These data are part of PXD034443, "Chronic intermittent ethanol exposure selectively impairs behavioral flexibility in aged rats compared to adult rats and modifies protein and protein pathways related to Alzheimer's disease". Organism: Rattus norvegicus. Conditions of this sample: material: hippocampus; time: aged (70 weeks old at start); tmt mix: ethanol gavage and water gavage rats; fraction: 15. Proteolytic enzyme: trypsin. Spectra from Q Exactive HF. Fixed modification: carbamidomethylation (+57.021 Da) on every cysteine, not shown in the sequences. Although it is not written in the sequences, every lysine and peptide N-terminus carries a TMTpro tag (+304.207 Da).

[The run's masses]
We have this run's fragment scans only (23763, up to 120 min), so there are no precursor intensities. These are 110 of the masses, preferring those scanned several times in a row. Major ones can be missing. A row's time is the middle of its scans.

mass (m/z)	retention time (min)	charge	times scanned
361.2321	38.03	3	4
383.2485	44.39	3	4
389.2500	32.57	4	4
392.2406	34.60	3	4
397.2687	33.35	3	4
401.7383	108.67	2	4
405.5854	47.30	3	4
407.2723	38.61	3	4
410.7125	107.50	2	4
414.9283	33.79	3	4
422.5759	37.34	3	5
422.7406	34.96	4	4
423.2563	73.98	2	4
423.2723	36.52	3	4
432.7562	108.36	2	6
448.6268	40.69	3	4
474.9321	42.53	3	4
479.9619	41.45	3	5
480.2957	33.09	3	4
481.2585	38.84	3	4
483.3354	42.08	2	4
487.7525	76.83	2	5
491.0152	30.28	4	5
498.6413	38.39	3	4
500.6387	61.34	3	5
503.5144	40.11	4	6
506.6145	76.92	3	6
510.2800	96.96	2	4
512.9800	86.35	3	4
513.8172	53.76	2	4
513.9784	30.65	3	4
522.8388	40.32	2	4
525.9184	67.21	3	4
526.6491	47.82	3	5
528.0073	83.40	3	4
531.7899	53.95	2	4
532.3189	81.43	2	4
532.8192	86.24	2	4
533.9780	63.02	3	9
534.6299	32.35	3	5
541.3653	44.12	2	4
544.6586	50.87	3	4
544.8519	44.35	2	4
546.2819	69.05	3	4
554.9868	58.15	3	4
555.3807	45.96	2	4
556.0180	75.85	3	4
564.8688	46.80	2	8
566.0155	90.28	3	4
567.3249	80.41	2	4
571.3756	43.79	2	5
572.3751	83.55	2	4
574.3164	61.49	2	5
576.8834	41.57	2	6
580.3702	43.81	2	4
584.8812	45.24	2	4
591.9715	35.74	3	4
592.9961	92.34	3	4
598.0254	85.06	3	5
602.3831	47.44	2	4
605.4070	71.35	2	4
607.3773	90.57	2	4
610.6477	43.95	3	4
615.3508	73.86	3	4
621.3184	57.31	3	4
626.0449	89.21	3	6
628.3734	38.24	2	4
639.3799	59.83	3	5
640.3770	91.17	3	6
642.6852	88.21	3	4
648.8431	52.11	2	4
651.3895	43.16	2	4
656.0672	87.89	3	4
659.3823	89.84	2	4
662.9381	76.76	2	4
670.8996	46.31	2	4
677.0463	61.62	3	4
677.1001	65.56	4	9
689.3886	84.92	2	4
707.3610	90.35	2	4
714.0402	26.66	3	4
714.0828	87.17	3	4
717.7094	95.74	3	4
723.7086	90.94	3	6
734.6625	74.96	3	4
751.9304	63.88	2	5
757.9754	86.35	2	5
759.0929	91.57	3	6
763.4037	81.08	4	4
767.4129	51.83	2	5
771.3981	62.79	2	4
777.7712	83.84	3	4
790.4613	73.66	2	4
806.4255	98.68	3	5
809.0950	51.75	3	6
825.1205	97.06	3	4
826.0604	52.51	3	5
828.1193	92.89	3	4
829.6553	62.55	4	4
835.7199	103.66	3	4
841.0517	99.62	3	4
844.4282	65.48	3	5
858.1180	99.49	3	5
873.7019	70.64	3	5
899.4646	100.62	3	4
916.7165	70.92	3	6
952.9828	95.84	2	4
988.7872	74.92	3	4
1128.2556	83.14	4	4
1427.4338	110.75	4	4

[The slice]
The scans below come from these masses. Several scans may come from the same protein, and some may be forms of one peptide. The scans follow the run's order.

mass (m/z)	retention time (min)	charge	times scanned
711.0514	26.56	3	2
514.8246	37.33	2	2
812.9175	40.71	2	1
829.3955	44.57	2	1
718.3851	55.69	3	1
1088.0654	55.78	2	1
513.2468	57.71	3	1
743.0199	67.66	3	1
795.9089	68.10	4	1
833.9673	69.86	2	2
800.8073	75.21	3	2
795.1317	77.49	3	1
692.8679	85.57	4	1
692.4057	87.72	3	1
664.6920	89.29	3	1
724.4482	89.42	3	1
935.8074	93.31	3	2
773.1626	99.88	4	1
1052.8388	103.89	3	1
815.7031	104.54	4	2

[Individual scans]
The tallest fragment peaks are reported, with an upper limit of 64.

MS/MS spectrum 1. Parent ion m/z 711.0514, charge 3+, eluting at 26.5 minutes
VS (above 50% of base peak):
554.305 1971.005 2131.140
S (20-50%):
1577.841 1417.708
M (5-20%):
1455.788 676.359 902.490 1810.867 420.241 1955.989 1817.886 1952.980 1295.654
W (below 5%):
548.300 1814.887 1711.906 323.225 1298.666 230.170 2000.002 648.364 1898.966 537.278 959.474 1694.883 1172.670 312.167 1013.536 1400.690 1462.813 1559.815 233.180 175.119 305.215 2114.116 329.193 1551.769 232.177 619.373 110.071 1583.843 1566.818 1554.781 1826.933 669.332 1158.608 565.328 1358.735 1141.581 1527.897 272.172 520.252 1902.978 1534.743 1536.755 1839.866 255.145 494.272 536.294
Likeliest peptide: DQQPGEAKDPQGPR - 99%
Identified fragments: 175.119 = y_1, 255.145 = y_2-NH3, 272.172 = y_2, 305.215 = tag ion, 312.167 = y_3-NH3, 329.193 = y_3, 420.241 = b_1, 537.278 = y_5-NH3, 548.300 = b_2, 554.305 = y_5, 619.373 = internal AKD, 648.364 = a_3, 669.332 = y_6, 676.359 = b_3, 902.490 = internal PGEAKD, 959.474 = b_6, 1172.670 = y_8, 1358.735 = y_10, 1455.788 = y_11, 1462.813 = b_8, 1566.818 = y_12-NH3, 1577.841 = b_9, 1583.843 = y_12, 1694.883 = y_13-NH3, 1711.906 = y_13, 2131.140 = p

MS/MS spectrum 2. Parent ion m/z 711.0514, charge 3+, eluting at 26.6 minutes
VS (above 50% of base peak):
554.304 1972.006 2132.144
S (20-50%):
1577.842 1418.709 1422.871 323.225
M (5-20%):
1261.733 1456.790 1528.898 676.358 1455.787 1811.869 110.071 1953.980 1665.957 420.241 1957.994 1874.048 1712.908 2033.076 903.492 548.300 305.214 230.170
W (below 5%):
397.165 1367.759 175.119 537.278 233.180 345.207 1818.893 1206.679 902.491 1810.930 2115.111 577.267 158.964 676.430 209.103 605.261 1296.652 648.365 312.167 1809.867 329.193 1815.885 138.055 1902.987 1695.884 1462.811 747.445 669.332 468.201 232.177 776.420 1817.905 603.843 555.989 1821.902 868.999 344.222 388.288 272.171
The same precursor as scan 1 and at about the same time. Recurring here: that scan's b_8, b_9, y_1, y_2, y_3, y_5, y_6 and y_11.
Likeliest peptide: DQQPGEAKDPQGPR - 99%
Identified fragments: 175.119 = y_1, 272.171 = y_2, 305.214 = tag ion, 312.167 = y_3-NH3, 329.193 = y_3, 420.241 = b_1, 537.278 = y_5-NH3, 548.300 = b_2, 554.304 = y_5, 648.365 = a_3, 669.332 = y_6, 676.358 = b_3, 902.491 = internal PGEAKD, 1455.787 = y_11, 1456.790 = y_11 iso1, 1462.811 = b_8, 1577.842 = b_9

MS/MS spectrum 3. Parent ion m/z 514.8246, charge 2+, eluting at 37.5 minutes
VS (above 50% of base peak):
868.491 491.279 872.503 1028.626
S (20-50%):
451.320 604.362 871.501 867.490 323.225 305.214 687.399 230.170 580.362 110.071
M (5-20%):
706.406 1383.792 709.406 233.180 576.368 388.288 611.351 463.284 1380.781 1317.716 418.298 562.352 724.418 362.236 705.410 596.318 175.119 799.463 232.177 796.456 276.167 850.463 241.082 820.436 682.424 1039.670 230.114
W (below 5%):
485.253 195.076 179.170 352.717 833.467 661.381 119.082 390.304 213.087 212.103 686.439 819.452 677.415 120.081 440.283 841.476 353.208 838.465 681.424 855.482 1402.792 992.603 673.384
Likeliest peptide: not identified

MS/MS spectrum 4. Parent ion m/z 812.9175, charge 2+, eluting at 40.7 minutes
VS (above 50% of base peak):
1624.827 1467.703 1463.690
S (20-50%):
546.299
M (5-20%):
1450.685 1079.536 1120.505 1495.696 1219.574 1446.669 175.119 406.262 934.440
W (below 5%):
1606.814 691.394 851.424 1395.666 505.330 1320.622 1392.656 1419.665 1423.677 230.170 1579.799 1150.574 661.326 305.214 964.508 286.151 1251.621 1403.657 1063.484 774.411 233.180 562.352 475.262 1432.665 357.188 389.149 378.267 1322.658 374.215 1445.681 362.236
Likeliest peptide: TVGECLDATAQR - 99%
Identified fragments: 175.119 = y_1, 286.151 = y_2-NH3, 305.214 = tag ion, 357.188 = y_3-NH3, 374.215 = y_3, 378.267 = a_1, 389.149 = internal CLD, 406.262 = b_1, 475.262 = y_4, 505.330 = b_2, 546.299 = y_5, 562.352 = b_3, 661.326 = y_6, 691.394 = b_4, 774.411 = y_7, 851.424 = b_5, 934.440 = y_8, 964.508 = b_6, 1063.484 = y_9, 1079.536 = b_7, 1120.505 = y_10, 1150.574 = b_8, 1219.574 = y_11, 1251.621 = b_9, 1322.658 = b_10, 1624.827 = p

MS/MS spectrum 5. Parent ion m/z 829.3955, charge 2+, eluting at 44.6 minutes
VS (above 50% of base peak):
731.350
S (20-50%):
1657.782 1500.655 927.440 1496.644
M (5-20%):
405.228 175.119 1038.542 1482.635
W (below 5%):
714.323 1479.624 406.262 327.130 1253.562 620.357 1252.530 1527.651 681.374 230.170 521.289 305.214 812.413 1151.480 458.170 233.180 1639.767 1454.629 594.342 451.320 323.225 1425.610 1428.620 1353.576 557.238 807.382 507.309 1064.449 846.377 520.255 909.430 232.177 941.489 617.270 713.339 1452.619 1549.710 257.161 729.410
Likeliest peptide: TTSSMDPNDMVR - 99%
Identified fragments: 175.119 = y_1, 257.161 = y_2-NH3, 305.214 = tag ion, 327.130 = internal DPN, 405.228 = y_3, 406.262 = b_1, 458.170 = internal MDPN, 507.309 = b_2, 520.255 = y_4, 557.238 = internal PNDMV, 594.342 = b_3, 617.270 = y_5-NH3, 681.374 = b_4, 713.339 = y_6-H2O, 714.323 = y_6-NH3, 731.350 = y_6, 812.413 = b_5, 846.377 = y_7, 909.430 = b_6-H2O, 927.440 = b_6, 1064.449 = y_9, 1151.480 = y_10, 1252.530 = y_11, 1253.562 = b_9, 1657.782 = p

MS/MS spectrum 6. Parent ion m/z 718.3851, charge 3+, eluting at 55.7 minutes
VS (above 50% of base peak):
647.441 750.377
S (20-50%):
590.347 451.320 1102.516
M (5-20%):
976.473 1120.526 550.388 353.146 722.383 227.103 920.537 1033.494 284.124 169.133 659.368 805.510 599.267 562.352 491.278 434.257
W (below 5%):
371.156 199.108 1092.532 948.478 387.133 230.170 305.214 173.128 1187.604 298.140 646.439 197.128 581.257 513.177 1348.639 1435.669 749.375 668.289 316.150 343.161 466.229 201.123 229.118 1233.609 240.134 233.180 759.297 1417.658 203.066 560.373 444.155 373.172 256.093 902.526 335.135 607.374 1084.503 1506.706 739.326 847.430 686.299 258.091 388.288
Likeliest peptide: EGVCPEGSIDSAPVK - 99%
Identified fragments: 169.133 = internal PV-CO, 173.128 = internal SI-CO, 197.128 = internal PV, 199.108 = internal PE-CO, 201.123 = internal SI, 203.066 = internal DS, 227.103 = internal PE, 229.118 = internal ID, 258.091 = internal CP, 284.124 = internal PEG, 298.140 = internal SID-H2O, 305.214 = tag ion, 316.150 = internal SID, 371.156 = internal PEGS, 373.172 = internal GSID, 387.133 = internal CPE, 434.257 = b_1, 444.155 = internal CPEG, 451.320 = y_1, 491.278 = b_2, 550.388 = y_2, 562.352 = a_3, 590.347 = b_3, 599.267 = internal PEGSID, 647.441 = y_3, 722.383 = a_4, 750.377 = b_4, 805.510 = y_5, 847.430 = b_5, 902.526 = y_6-H2O, 920.537 = y_6, 948.478 = a_6, 976.473 = b_6, 1033.494 = b_7, 1092.532 = a_8, 1102.516 = b_8-H2O, 1120.526 = b_8, 1233.609 = b_9, 1348.639 = b_10, 1417.658 = b_11-H2O, 1435.669 = b_11, 1506.706 = b_12

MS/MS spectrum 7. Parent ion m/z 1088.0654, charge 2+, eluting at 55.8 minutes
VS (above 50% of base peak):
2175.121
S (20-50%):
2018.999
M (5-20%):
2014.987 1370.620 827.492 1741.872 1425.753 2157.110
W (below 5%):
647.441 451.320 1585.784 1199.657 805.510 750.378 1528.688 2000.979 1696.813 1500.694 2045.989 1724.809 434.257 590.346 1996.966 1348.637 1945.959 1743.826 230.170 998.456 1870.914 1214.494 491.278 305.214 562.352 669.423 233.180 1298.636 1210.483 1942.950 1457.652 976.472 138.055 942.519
Against scan 6, the neutral mass is about 21.98 Da heavier. Recurring here: that scan's b_1, b_2, b_3, b_4, b_6, y_1, y_3 and y_5. Shifted by that mass: scan 6's b_10 to 1370.620, b_11 to 1457.652, b_12 to 1528.688, y_6 to 942.519.
Likeliest peptide: EGVCPEGSIDSAPVK + a sodium ion in place of a proton (+21.982 Da) (site open) - 90%
Identified fragments: 305.214 = tag ion, 434.257 = b_1, 451.320 = y_1, 491.278 = b_2, 562.352 = a_3, 590.346 = b_3, 647.441 = y_3, 750.378 = b_4, 805.510 = y_5, 942.519 = y_6, 976.472 = b_6, 1199.657 = y_9, 1370.620 = b_10, 1425.753 = y_11, 1457.652 = b_11, 1500.694 = a_12, 1528.688 = b_12, 1585.784 = y_12, 1696.813 = a_14, 1724.809 = b_14, 1741.872 = y_14, 2175.121 = p

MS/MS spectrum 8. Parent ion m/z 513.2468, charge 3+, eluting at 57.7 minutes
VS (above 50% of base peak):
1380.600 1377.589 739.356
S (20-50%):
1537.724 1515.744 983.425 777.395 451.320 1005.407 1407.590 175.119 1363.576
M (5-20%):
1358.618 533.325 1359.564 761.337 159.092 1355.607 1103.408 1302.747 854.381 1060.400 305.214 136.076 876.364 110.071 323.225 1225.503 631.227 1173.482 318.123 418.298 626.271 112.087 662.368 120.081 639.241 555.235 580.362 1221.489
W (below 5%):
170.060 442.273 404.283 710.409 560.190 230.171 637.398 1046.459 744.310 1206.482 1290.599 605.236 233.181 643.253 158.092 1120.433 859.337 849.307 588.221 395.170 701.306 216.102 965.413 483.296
Likeliest peptide: LDEDLAGYCR + a sodium ion in place of a proton (+21.982 Da) (site open) - 90%
Identified fragments: 112.087 = Imm-R-NH3, 136.076 = Imm-Y, 158.092 = y_1-NH3, 175.119 = y_1, 305.214 = tag ion, 318.123 = y_2-NH3, 418.298 = b_1, 533.325 = b_2, 555.235 = y_4, 626.271 = y_5, 662.368 = b_3, 739.356 = y_6, 859.337 = y_7-NH3, 876.364 = y_7, 1005.407 = y_8, 1103.408 = y_9-NH3, 1120.433 = y_9, 1537.724 = p

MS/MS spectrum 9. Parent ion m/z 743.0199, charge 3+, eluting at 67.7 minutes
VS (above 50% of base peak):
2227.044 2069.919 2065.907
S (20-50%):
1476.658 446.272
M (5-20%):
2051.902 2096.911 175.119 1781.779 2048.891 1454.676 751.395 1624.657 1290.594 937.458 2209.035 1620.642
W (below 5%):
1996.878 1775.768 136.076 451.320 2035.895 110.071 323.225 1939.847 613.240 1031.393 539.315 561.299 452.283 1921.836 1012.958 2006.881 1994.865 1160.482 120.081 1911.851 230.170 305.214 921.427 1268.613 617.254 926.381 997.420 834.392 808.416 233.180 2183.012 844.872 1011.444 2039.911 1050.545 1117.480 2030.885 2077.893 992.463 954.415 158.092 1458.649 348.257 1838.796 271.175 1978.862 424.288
Likeliest peptide: not identified

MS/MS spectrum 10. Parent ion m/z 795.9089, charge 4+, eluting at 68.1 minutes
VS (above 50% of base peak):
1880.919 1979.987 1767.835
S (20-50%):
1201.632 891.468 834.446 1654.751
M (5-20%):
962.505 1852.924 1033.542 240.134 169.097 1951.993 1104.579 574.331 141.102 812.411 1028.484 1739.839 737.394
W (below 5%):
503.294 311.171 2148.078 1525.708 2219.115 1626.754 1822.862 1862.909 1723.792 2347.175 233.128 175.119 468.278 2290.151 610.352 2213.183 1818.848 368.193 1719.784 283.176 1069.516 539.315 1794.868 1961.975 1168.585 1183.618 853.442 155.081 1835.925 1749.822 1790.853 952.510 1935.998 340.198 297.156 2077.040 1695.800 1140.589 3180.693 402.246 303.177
Likeliest peptide: YAASDSEPERDELLVPAAAGPYATVQR - 99%
Identified fragments: 141.102 = internal PA-CO, 155.081 = internal GP, 169.097 = internal PA, 175.119 = y_1, 240.134 = internal PAA, 297.156 = internal AAGP, 303.177 = y_2, 311.171 = internal PAAA, 368.193 = internal PAAAG, 402.246 = y_3, 468.278 = b_1, 503.294 = y_4, 539.315 = b_2, 574.331 = y_5, 610.352 = b_3, 737.394 = y_6, 812.411 = b_5, 834.446 = y_7, 891.468 = y_8, 962.505 = y_9, 1028.484 = b_7, 1033.542 = y_10, 1104.579 = y_11, 1183.618 = y_12-H2O, 1201.632 = y_12, 1525.708 = b_11, 1626.754 = a_12, 1654.751 = b_12, 1739.839 = a_13, 1749.822 = b_13-H2O, 1767.835 = b_13, 1852.924 = a_14, 1862.909 = b_14-H2O, 1880.919 = b_14, 1951.993 = a_15, 1961.975 = b_15-H2O, 1979.987 = b_15, 2077.040 = b_16, 2148.078 = b_17, 2219.115 = b_18, 2290.151 = b_19, 2347.175 = b_20

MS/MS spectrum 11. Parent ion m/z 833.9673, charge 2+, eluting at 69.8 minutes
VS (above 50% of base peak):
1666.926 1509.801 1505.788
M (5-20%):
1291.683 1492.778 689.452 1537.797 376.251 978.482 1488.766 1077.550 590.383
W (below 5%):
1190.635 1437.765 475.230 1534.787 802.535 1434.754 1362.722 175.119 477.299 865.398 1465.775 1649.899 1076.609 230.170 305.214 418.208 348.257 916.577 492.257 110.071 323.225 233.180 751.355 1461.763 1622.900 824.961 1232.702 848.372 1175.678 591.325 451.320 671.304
Likeliest peptide: ATLVLNCVGPYR - 99%
Identified fragments: 175.119 = y_1, 305.214 = tag ion, 348.257 = a_1, 376.251 = b_1, 418.208 = y_3-NH3, 475.230 = y_4-NH3, 477.299 = b_2, 492.257 = y_4, 590.383 = b_3, 591.325 = y_5, 689.452 = b_4, 751.355 = y_6, 802.535 = b_5, 824.961 = p-H2O++, 848.372 = y_7-NH3, 865.398 = y_7, 916.577 = b_6, 978.482 = y_8, 1076.609 = b_7, 1077.550 = y_9, 1175.678 = b_8, 1190.635 = y_10, 1232.702 = b_9, 1291.683 = y_11, 1666.926 = p

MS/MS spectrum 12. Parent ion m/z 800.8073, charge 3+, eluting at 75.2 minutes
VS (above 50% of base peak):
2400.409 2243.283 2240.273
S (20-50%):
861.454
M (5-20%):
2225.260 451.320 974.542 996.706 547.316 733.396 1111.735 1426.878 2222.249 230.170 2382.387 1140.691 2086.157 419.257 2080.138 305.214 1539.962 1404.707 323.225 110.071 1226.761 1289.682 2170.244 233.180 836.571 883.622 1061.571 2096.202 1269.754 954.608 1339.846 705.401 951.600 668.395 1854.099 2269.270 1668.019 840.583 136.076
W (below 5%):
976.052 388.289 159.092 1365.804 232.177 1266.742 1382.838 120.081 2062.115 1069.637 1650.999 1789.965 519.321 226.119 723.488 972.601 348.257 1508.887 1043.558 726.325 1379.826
Likeliest peptide: NQWQLSLDDLKK - 99%
Identified fragments: 159.092 = Imm-W, 305.214 = tag ion, 419.257 = b_1, 451.320 = y_1, 519.321 = a_2, 547.316 = b_2, 705.401 = a_3, 733.396 = b_3, 861.454 = b_4, 883.622 = y_2, 974.542 = b_5, 996.706 = y_3, 1043.558 = b_6-H2O, 1061.571 = b_6, 1111.735 = y_4, 1226.761 = y_5, 1289.682 = b_8, 1339.846 = y_6, 1404.707 = b_9, 1426.878 = y_7, 1539.962 = y_8, 1650.999 = y_9-NH3, 1668.019 = y_9, 1854.099 = y_10, 2400.409 = p

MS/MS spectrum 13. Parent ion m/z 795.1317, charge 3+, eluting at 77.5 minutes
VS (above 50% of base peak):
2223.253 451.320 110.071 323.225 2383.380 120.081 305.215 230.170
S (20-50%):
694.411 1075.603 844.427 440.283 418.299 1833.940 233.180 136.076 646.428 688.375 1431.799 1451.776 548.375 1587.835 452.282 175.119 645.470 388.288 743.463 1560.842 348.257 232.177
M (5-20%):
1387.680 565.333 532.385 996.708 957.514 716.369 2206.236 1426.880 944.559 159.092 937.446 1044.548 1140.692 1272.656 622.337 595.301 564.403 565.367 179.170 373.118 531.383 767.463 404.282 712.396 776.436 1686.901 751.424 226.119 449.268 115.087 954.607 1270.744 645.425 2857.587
Likeliest peptide: N(-nh3)QWQLSLDDLKK - 45%; NQ(-nh3)WQLSLDDLKK - 25%
Too few site-determining ions to place the modification firmly.
Identified fragments, assuming the first: 159.092 = Imm-W, 305.215 = tag ion, 451.320 = y_1, 688.375 = a_3, 716.369 = b_3, 844.427 = b_4, 957.514 = b_5, 996.708 = y_3, 1044.548 = b_6, 1272.656 = b_8, 1387.680 = b_9, 1426.880 = y_7, 2383.380 = p

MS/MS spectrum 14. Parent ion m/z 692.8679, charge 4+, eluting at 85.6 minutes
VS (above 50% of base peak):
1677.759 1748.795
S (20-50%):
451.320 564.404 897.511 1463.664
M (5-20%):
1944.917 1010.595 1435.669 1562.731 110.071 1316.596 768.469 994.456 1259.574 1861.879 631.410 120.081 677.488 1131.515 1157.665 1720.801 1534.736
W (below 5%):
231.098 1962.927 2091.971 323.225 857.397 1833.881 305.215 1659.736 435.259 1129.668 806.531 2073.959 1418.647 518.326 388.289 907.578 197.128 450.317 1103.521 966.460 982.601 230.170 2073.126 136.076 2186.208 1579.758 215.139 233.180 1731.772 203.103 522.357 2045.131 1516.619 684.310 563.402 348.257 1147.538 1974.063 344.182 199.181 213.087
Likeliest peptide: MCNFHHQGFVDAITELLK - 99%
Identified fragments: 110.071 = Imm-H, 120.081 = Imm-F, 197.128 = internal IT-H2O, 203.103 = internal TE-CO, 213.087 = internal TE-H2O, 215.139 = internal IT, 231.098 = internal TE, 305.215 = tag ion, 344.182 = internal ITE, 451.320 = y_1, 564.404 = y_2, 677.488 = y_3, 806.531 = y_4, 857.397 = b_4, 907.578 = y_5, 966.460 = a_5, 994.456 = b_5, 1103.521 = a_6, 1131.515 = b_6, 1259.574 = b_7, 1316.596 = b_8, 1435.669 = a_9, 1463.664 = b_9, 1534.736 = a_10, 1562.731 = b_10, 1659.736 = b_11-H2O, 1677.759 = b_11, 1720.801 = a_12, 1731.772 = b_12-NH3, 1748.795 = b_12, 1833.881 = a_13, 1861.879 = b_13, 1944.917 = b_14-H2O, 1962.927 = b_14, 2073.959 = b_15-H2O, 2091.971 = b_15

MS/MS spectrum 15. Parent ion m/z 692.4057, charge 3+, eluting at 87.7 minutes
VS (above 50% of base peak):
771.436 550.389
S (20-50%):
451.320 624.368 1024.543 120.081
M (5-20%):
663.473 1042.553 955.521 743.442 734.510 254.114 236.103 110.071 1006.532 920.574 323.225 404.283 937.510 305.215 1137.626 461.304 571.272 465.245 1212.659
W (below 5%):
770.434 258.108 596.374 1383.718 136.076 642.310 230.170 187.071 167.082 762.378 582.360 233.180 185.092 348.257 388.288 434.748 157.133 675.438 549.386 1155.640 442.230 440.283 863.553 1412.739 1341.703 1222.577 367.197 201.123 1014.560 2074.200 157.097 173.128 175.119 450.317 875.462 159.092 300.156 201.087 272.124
Likeliest peptide: VGYFPSSLGEAIVK - 99%
Identified fragments: 120.081 = Imm-F, 136.076 = Imm-Y, 157.097 = internal PS-CO, 167.082 = internal PS-H2O, 173.128 = internal SL-CO, 185.092 = internal PS, 187.071 = internal GE, 201.087 = internal EA, 201.123 = internal SL, 254.114 = internal PSS-H2O, 258.108 = internal GEA, 272.124 = internal PSS, 300.156 = internal LGE, 305.215 = tag ion, 404.283 = b_1, 442.230 = internal PSSLG, 451.320 = y_1, 461.304 = b_2, 550.389 = y_2, 571.272 = internal PSSLGE, 596.374 = a_3, 624.368 = b_3, 663.473 = y_3, 734.510 = y_4, 743.442 = a_4, 771.436 = b_4, 863.553 = y_5, 920.574 = y_6, 937.510 = b_6-H2O, 955.521 = b_6, 1014.560 = a_7, 1024.543 = b_7-H2O, 1042.553 = b_7, 1137.626 = b_8-H2O, 1155.640 = b_8, 1212.659 = b_9, 1341.703 = b_10, 1412.739 = b_11

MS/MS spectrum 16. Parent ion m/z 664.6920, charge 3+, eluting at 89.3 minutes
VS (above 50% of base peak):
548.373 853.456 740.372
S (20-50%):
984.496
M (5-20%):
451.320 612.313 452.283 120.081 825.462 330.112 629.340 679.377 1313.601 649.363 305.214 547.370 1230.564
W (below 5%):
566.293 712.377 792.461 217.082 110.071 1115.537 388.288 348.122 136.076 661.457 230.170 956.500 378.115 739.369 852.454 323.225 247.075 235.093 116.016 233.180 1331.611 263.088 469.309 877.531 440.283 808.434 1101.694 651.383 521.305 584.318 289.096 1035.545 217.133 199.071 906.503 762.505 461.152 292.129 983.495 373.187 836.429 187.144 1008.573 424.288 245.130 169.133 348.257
Likeliest peptide: FCQLMMDTLPK - 99%
Identified fragments: 120.081 = Imm-F, 199.071 = internal DT-H2O, 217.082 = internal DT, 235.093 = internal MM-CO, 245.130 = internal LM, 247.075 = internal MD, 263.088 = internal MM, 289.096 = internal CQ, 305.214 = tag ion, 330.112 = internal MDT-H2O, 348.122 = internal MDT, 373.187 = internal QLM, 378.115 = internal MMD, 424.288 = a_1, 451.320 = y_1, 452.283 = b_1, 548.373 = y_2, 584.318 = a_2, 612.313 = b_2, 661.457 = y_3, 712.377 = a_3, 740.372 = b_3, 762.505 = y_4, 825.462 = a_4, 836.429 = b_4-NH3, 853.456 = b_4, 877.531 = y_5, 956.500 = a_5, 984.496 = b_5, 1008.573 = y_6, 1115.537 = b_6, 1230.564 = b_7, 1313.601 = b_8-H2O, 1331.611 = b_8

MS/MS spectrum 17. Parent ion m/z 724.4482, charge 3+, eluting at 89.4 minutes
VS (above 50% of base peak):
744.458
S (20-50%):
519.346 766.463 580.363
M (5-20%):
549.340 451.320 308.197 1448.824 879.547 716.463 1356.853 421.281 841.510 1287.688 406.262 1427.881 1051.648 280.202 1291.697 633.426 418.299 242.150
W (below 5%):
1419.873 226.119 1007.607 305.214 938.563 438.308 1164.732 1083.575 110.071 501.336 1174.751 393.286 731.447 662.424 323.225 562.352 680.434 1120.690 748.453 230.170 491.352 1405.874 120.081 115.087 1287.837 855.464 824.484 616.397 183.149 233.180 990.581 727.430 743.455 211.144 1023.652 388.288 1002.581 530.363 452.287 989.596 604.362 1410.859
Likeliest peptide: TIPQPPILQLSVEK - 99%
Identified fragments: 183.149 = internal IP-CO, 211.144 = internal IP, 226.119 = internal PQ, 242.150 = internal LQ, 305.214 = tag ion, 308.197 = internal PPI, 406.262 = b_1, 421.281 = internal PPIL, 451.320 = y_1, 452.287 = internal PILQ, 491.352 = a_2, 501.336 = b_2-H2O, 519.346 = b_2, 549.340 = internal PPILQ, 562.352 = y_2-H2O, 580.363 = y_2, 616.397 = b_3, 662.424 = internal PPILQL, 716.463 = a_4, 727.430 = b_4-NH3, 744.458 = b_4, 748.453 = y_4-H2O, 766.463 = y_4, 824.484 = b_5-NH3, 841.510 = b_5, 879.547 = y_5, 938.563 = b_6, 989.596 = y_6-H2O, 990.581 = y_6-NH3, 1007.607 = y_6, 1023.652 = a_7, 1051.648 = b_7, 1120.690 = y_7, 1164.732 = b_8, 1405.874 = b_10, 1410.859 = y_10-NH3, 1427.881 = y_10

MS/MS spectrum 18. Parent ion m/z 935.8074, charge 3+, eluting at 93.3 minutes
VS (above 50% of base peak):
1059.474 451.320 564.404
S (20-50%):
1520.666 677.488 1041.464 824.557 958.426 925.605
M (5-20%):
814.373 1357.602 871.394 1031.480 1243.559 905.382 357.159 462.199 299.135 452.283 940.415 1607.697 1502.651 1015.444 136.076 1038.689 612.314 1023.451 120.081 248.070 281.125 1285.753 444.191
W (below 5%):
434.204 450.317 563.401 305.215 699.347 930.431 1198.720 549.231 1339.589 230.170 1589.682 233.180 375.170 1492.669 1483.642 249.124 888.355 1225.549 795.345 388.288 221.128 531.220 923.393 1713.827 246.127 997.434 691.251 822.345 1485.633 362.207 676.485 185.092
Likeliest peptide: FCSDGSTPSNYSCLTFLIK - 99%
Identified fragments: 120.081 = Imm-F, 136.076 = Imm-Y, 185.092 = internal PS, 221.128 = internal TF-CO, 248.070 = internal CS, 249.124 = internal TF, 281.125 = internal PSN-H2O, 299.135 = internal PSN, 305.215 = tag ion, 357.159 = internal CLT-H2O, 362.207 = internal LTF, 375.170 = internal CLT, 451.320 = y_1, 452.283 = b_1, 462.199 = internal PSNY, 549.231 = internal PSNYS, 564.404 = y_2, 612.314 = b_2, 677.488 = y_3, 699.347 = b_3, 814.373 = b_4, 824.557 = y_4, 871.394 = b_5, 925.605 = y_5, 930.431 = a_6, 940.415 = b_6-H2O, 958.426 = b_6, 1031.480 = a_7, 1038.689 = y_6, 1041.464 = b_7-H2O, 1059.474 = b_7, 1198.720 = y_7, 1225.549 = b_9-H2O, 1243.559 = b_9, 1285.753 = y_8, 1339.589 = b_10-H2O, 1357.602 = b_10, 1492.669 = a_11, 1502.651 = b_11-H2O, 1520.666 = b_11, 1589.682 = b_12-H2O, 1607.697 = b_12

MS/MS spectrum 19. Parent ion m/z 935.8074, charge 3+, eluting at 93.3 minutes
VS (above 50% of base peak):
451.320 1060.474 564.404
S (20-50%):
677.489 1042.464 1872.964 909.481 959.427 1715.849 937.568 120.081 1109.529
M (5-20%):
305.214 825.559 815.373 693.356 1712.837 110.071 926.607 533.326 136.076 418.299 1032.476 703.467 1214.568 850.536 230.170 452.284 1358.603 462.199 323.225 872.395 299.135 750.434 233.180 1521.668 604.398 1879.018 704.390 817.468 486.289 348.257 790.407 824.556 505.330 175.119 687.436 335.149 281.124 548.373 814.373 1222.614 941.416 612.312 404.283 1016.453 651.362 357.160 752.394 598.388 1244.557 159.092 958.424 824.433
Same precursor as scan 18 and at about the same time. Recurring here: that scan's b_1, b_2, b_4, b_6, y_1, y_2, y_3 and y_4.
Likeliest peptide: FCSDGSTPSNYSCLTFLIK - 90%
Identified fragments: 120.081 = Imm-F, 136.076 = Imm-Y, 281.124 = internal PSN-H2O, 299.135 = internal PSN, 305.214 = tag ion, 451.320 = y_1, 452.284 = b_1, 462.199 = internal PSNY, 564.404 = y_2, 612.312 = b_2, 677.489 = y_3, 814.373 = b_4, 824.556 = y_4, 958.424 = b_6

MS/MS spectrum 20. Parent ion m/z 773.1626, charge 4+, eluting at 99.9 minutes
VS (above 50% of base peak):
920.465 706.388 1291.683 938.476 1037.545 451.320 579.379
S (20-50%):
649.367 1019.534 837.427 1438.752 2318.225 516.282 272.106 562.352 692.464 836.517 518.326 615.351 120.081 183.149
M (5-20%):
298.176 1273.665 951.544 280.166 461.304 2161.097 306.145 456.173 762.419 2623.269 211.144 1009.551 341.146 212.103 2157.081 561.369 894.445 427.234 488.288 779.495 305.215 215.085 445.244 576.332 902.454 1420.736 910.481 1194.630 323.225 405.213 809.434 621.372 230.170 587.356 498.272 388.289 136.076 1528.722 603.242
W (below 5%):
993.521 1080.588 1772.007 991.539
Likeliest peptide: GVGMGMTVPISFAVFPNEDGSLQK - 99%
Identified fragments: 120.081 = Imm-F, 183.149 = internal PI-CO, 211.144 = internal PI, 212.103 = internal PN, 280.166 = internal TVP-H2O, 298.176 = internal TVP, 305.215 = tag ion, 306.145 = internal SFA, 341.146 = internal PNE, 405.213 = internal SFAV, 445.244 = internal PISF, 451.320 = y_1, 456.173 = internal PNED, 461.304 = b_2, 516.282 = internal PISFA, 518.326 = b_3, 561.369 = y_2-H2O, 562.352 = y_2-NH3, 579.379 = y_2, 615.351 = internal PISFAV, 621.372 = a_4, 649.367 = b_4, 692.464 = y_3, 706.388 = b_5, 779.495 = y_4, 809.434 = a_6, 836.517 = y_5, 837.427 = b_6, 910.481 = a_7, 920.465 = b_7-H2O, 938.476 = b_7, 951.544 = y_6, 1009.551 = a_8, 1019.534 = b_8-H2O, 1037.545 = b_8, 1080.588 = y_7, 1194.630 = y_8, 1273.665 = y_9-H2O, 1291.683 = y_9, 1420.736 = y_10-H2O, 1438.752 = y_10

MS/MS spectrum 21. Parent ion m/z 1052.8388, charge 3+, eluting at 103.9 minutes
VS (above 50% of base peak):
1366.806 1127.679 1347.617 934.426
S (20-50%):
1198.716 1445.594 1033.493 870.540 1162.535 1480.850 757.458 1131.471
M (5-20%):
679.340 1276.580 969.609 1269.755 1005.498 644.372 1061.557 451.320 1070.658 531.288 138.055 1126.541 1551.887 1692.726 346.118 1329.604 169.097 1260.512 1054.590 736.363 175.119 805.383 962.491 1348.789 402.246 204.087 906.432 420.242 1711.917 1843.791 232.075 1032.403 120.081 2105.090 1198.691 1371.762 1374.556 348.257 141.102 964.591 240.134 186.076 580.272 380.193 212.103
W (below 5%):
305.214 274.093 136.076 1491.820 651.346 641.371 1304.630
Likeliest peptide: DCVGS(ph)EVENACANPAAGTVILLENLR - 99%
Identified fragments: 141.102 = internal PA-CO, 169.097 = internal PA, 175.119 = y_1, 212.103 = internal NP, 232.075 = internal AC, 240.134 = internal PAA, 305.214 = tag ion, 346.118 = internal NAC, 402.246 = y_3, 420.242 = b_1, 531.288 = y_4, 580.272 = b_2, 644.372 = y_5, 651.346 = a_3, 679.340 = b_3, 736.363 = b_4, 757.458 = y_6, 805.383 = b_5-H3PO4, 870.540 = y_7, 934.426 = b_6-H3PO4, 969.609 = y_8, 1032.403 = b_6, 1033.493 = b_7-H3PO4, 1070.658 = y_9, 1127.679 = y_10, 1131.471 = b_7, 1162.535 = b_8-H3PO4, 1198.716 = y_11, 1260.512 = b_8, 1269.755 = y_12, 1276.580 = b_9-H3PO4, 1347.617 = b_10-H3PO4, 1348.789 = y_13-H2O, 1366.806 = y_13, 1374.556 = b_9, 1445.594 = b_10, 1480.850 = y_14, 1551.887 = y_15, 1692.726 = b_13-H3PO4, 1711.917 = y_16

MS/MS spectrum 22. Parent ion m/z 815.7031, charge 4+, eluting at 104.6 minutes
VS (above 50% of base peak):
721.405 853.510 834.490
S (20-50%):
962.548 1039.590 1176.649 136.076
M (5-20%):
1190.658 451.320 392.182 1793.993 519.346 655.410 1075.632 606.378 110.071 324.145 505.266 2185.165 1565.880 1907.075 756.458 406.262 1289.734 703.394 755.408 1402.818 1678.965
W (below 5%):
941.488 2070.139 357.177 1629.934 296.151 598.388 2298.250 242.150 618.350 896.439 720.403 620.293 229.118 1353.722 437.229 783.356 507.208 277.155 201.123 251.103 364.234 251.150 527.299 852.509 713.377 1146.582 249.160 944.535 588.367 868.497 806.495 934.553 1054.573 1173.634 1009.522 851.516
Likeliest peptide: TLSDLQLDYLDLYLIHWPTGFK - 99%
Identified fragments: 110.071 = Imm-H, 136.076 = Imm-Y, 201.123 = internal LS, 229.118 = internal DL, 242.150 = internal LQ, 249.160 = internal YL-CO, 251.150 = internal IH, 277.155 = internal YL, 296.151 = internal HW-CO, 324.145 = internal HW, 357.177 = internal DLQ, 364.234 = internal LIH, 392.182 = internal LDY, 406.262 = b_1, 437.229 = internal IHW, 451.320 = y_1, 505.266 = internal LDYL, 507.208 = internal DYLD, 519.346 = b_2, 527.299 = internal YLIH, 588.367 = b_3-H2O, 598.388 = y_2, 606.378 = b_3, 655.410 = y_3, 703.394 = b_4-H2O, 721.405 = b_4, 756.458 = y_4, 806.495 = a_5, 834.490 = b_5, 853.510 = y_5, 934.553 = a_6, 944.535 = b_6-H2O, 962.548 = b_6, 1039.590 = y_6, 1075.632 = b_7, 1173.634 = b_8-NH3, 1176.649 = y_7, 1190.658 = b_8, 1289.734 = y_8, 1353.722 = b_9, 1402.818 = y_9, 1565.880 = y_10, 1678.965 = y_11, 1793.993 = y_12, 1907.075 = y_13, 2070.139 = y_14, 2185.165 = y_15, 2298.250 = y_16

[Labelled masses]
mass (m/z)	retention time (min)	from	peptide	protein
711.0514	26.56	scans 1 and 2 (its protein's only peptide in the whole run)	DQQPGEAKDPQGPR	Stk11ip (rests on one peptide)
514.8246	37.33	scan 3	not assigned	-
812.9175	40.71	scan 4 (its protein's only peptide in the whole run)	TVGECLDATAQR	Acsf2 (rests on one peptide)
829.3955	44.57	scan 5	TTSSMDPNDMVR	Mark1
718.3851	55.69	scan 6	EGVCPEGSIDSAPVK	Tf
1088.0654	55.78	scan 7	EGVCPEGSIDSAPVK with a sodium ion in place of a proton (+21.982 Da) (unlocalised)	Tf
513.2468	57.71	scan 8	LDEDLAGYCR with a sodium ion in place of a proton (+21.982 Da) (unlocalised)	Cnp
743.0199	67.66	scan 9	not assigned	-
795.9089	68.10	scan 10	YAASDSEPERDELLVPAAAGPYATVQR	Caskin1
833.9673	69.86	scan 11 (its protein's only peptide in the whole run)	ATLVLNCVGPYR	Sccpdh (rests on one peptide)
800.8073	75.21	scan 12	NQWQLSLDDLKK	Cnp
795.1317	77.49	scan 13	N(-nh3)QWQLSLDDLKK (only a guess)	Cnp, if the peptide is right
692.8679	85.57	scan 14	MCNFHHQGFVDAITELLK	Exoc6
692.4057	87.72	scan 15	VGYFPSSLGEAIVK	Caskin1
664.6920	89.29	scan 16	FCQLMMDTLPK	Exoc6
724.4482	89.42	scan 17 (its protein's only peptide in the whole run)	TIPQPPILQLSVEK	Sec24a (rests on one peptide)
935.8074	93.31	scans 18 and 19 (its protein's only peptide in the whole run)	FCSDGSTPSNYSCLTFLIK	Gucy1a2 (rests on one peptide)
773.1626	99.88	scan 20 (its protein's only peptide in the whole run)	GVGMGMTVPISFAVFPNEDGSLQK	Hebp1 (rests on one peptide)
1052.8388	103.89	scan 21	DCVGS(ph)EVENACANPAAGTVILLENLR	Pgk1
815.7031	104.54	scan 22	TLSDLQLDYLDLYLIHWPTGFK	Akr1b1

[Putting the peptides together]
- Scans 8 and 12: 2 peptides of 2',3'-cyclic-nucleotide 3'-phosphodiesterase (Cnp, P13233). These scans cover residues 103-112 and 164-175 of its 420 residues. Scan 13 may belong here too.
- Scans 10 and 15: 2 peptides of Caskin-1 (Caskin1, Q8VHK2). These scans cover residues 334-347 and 887-913 of its 1430 residues.
- Scans 14 and 16: 2 peptides of Exocyst complex component 6 (Exoc6, O54923). These scans cover residues 65-82 and 177-187 of its 804 residues.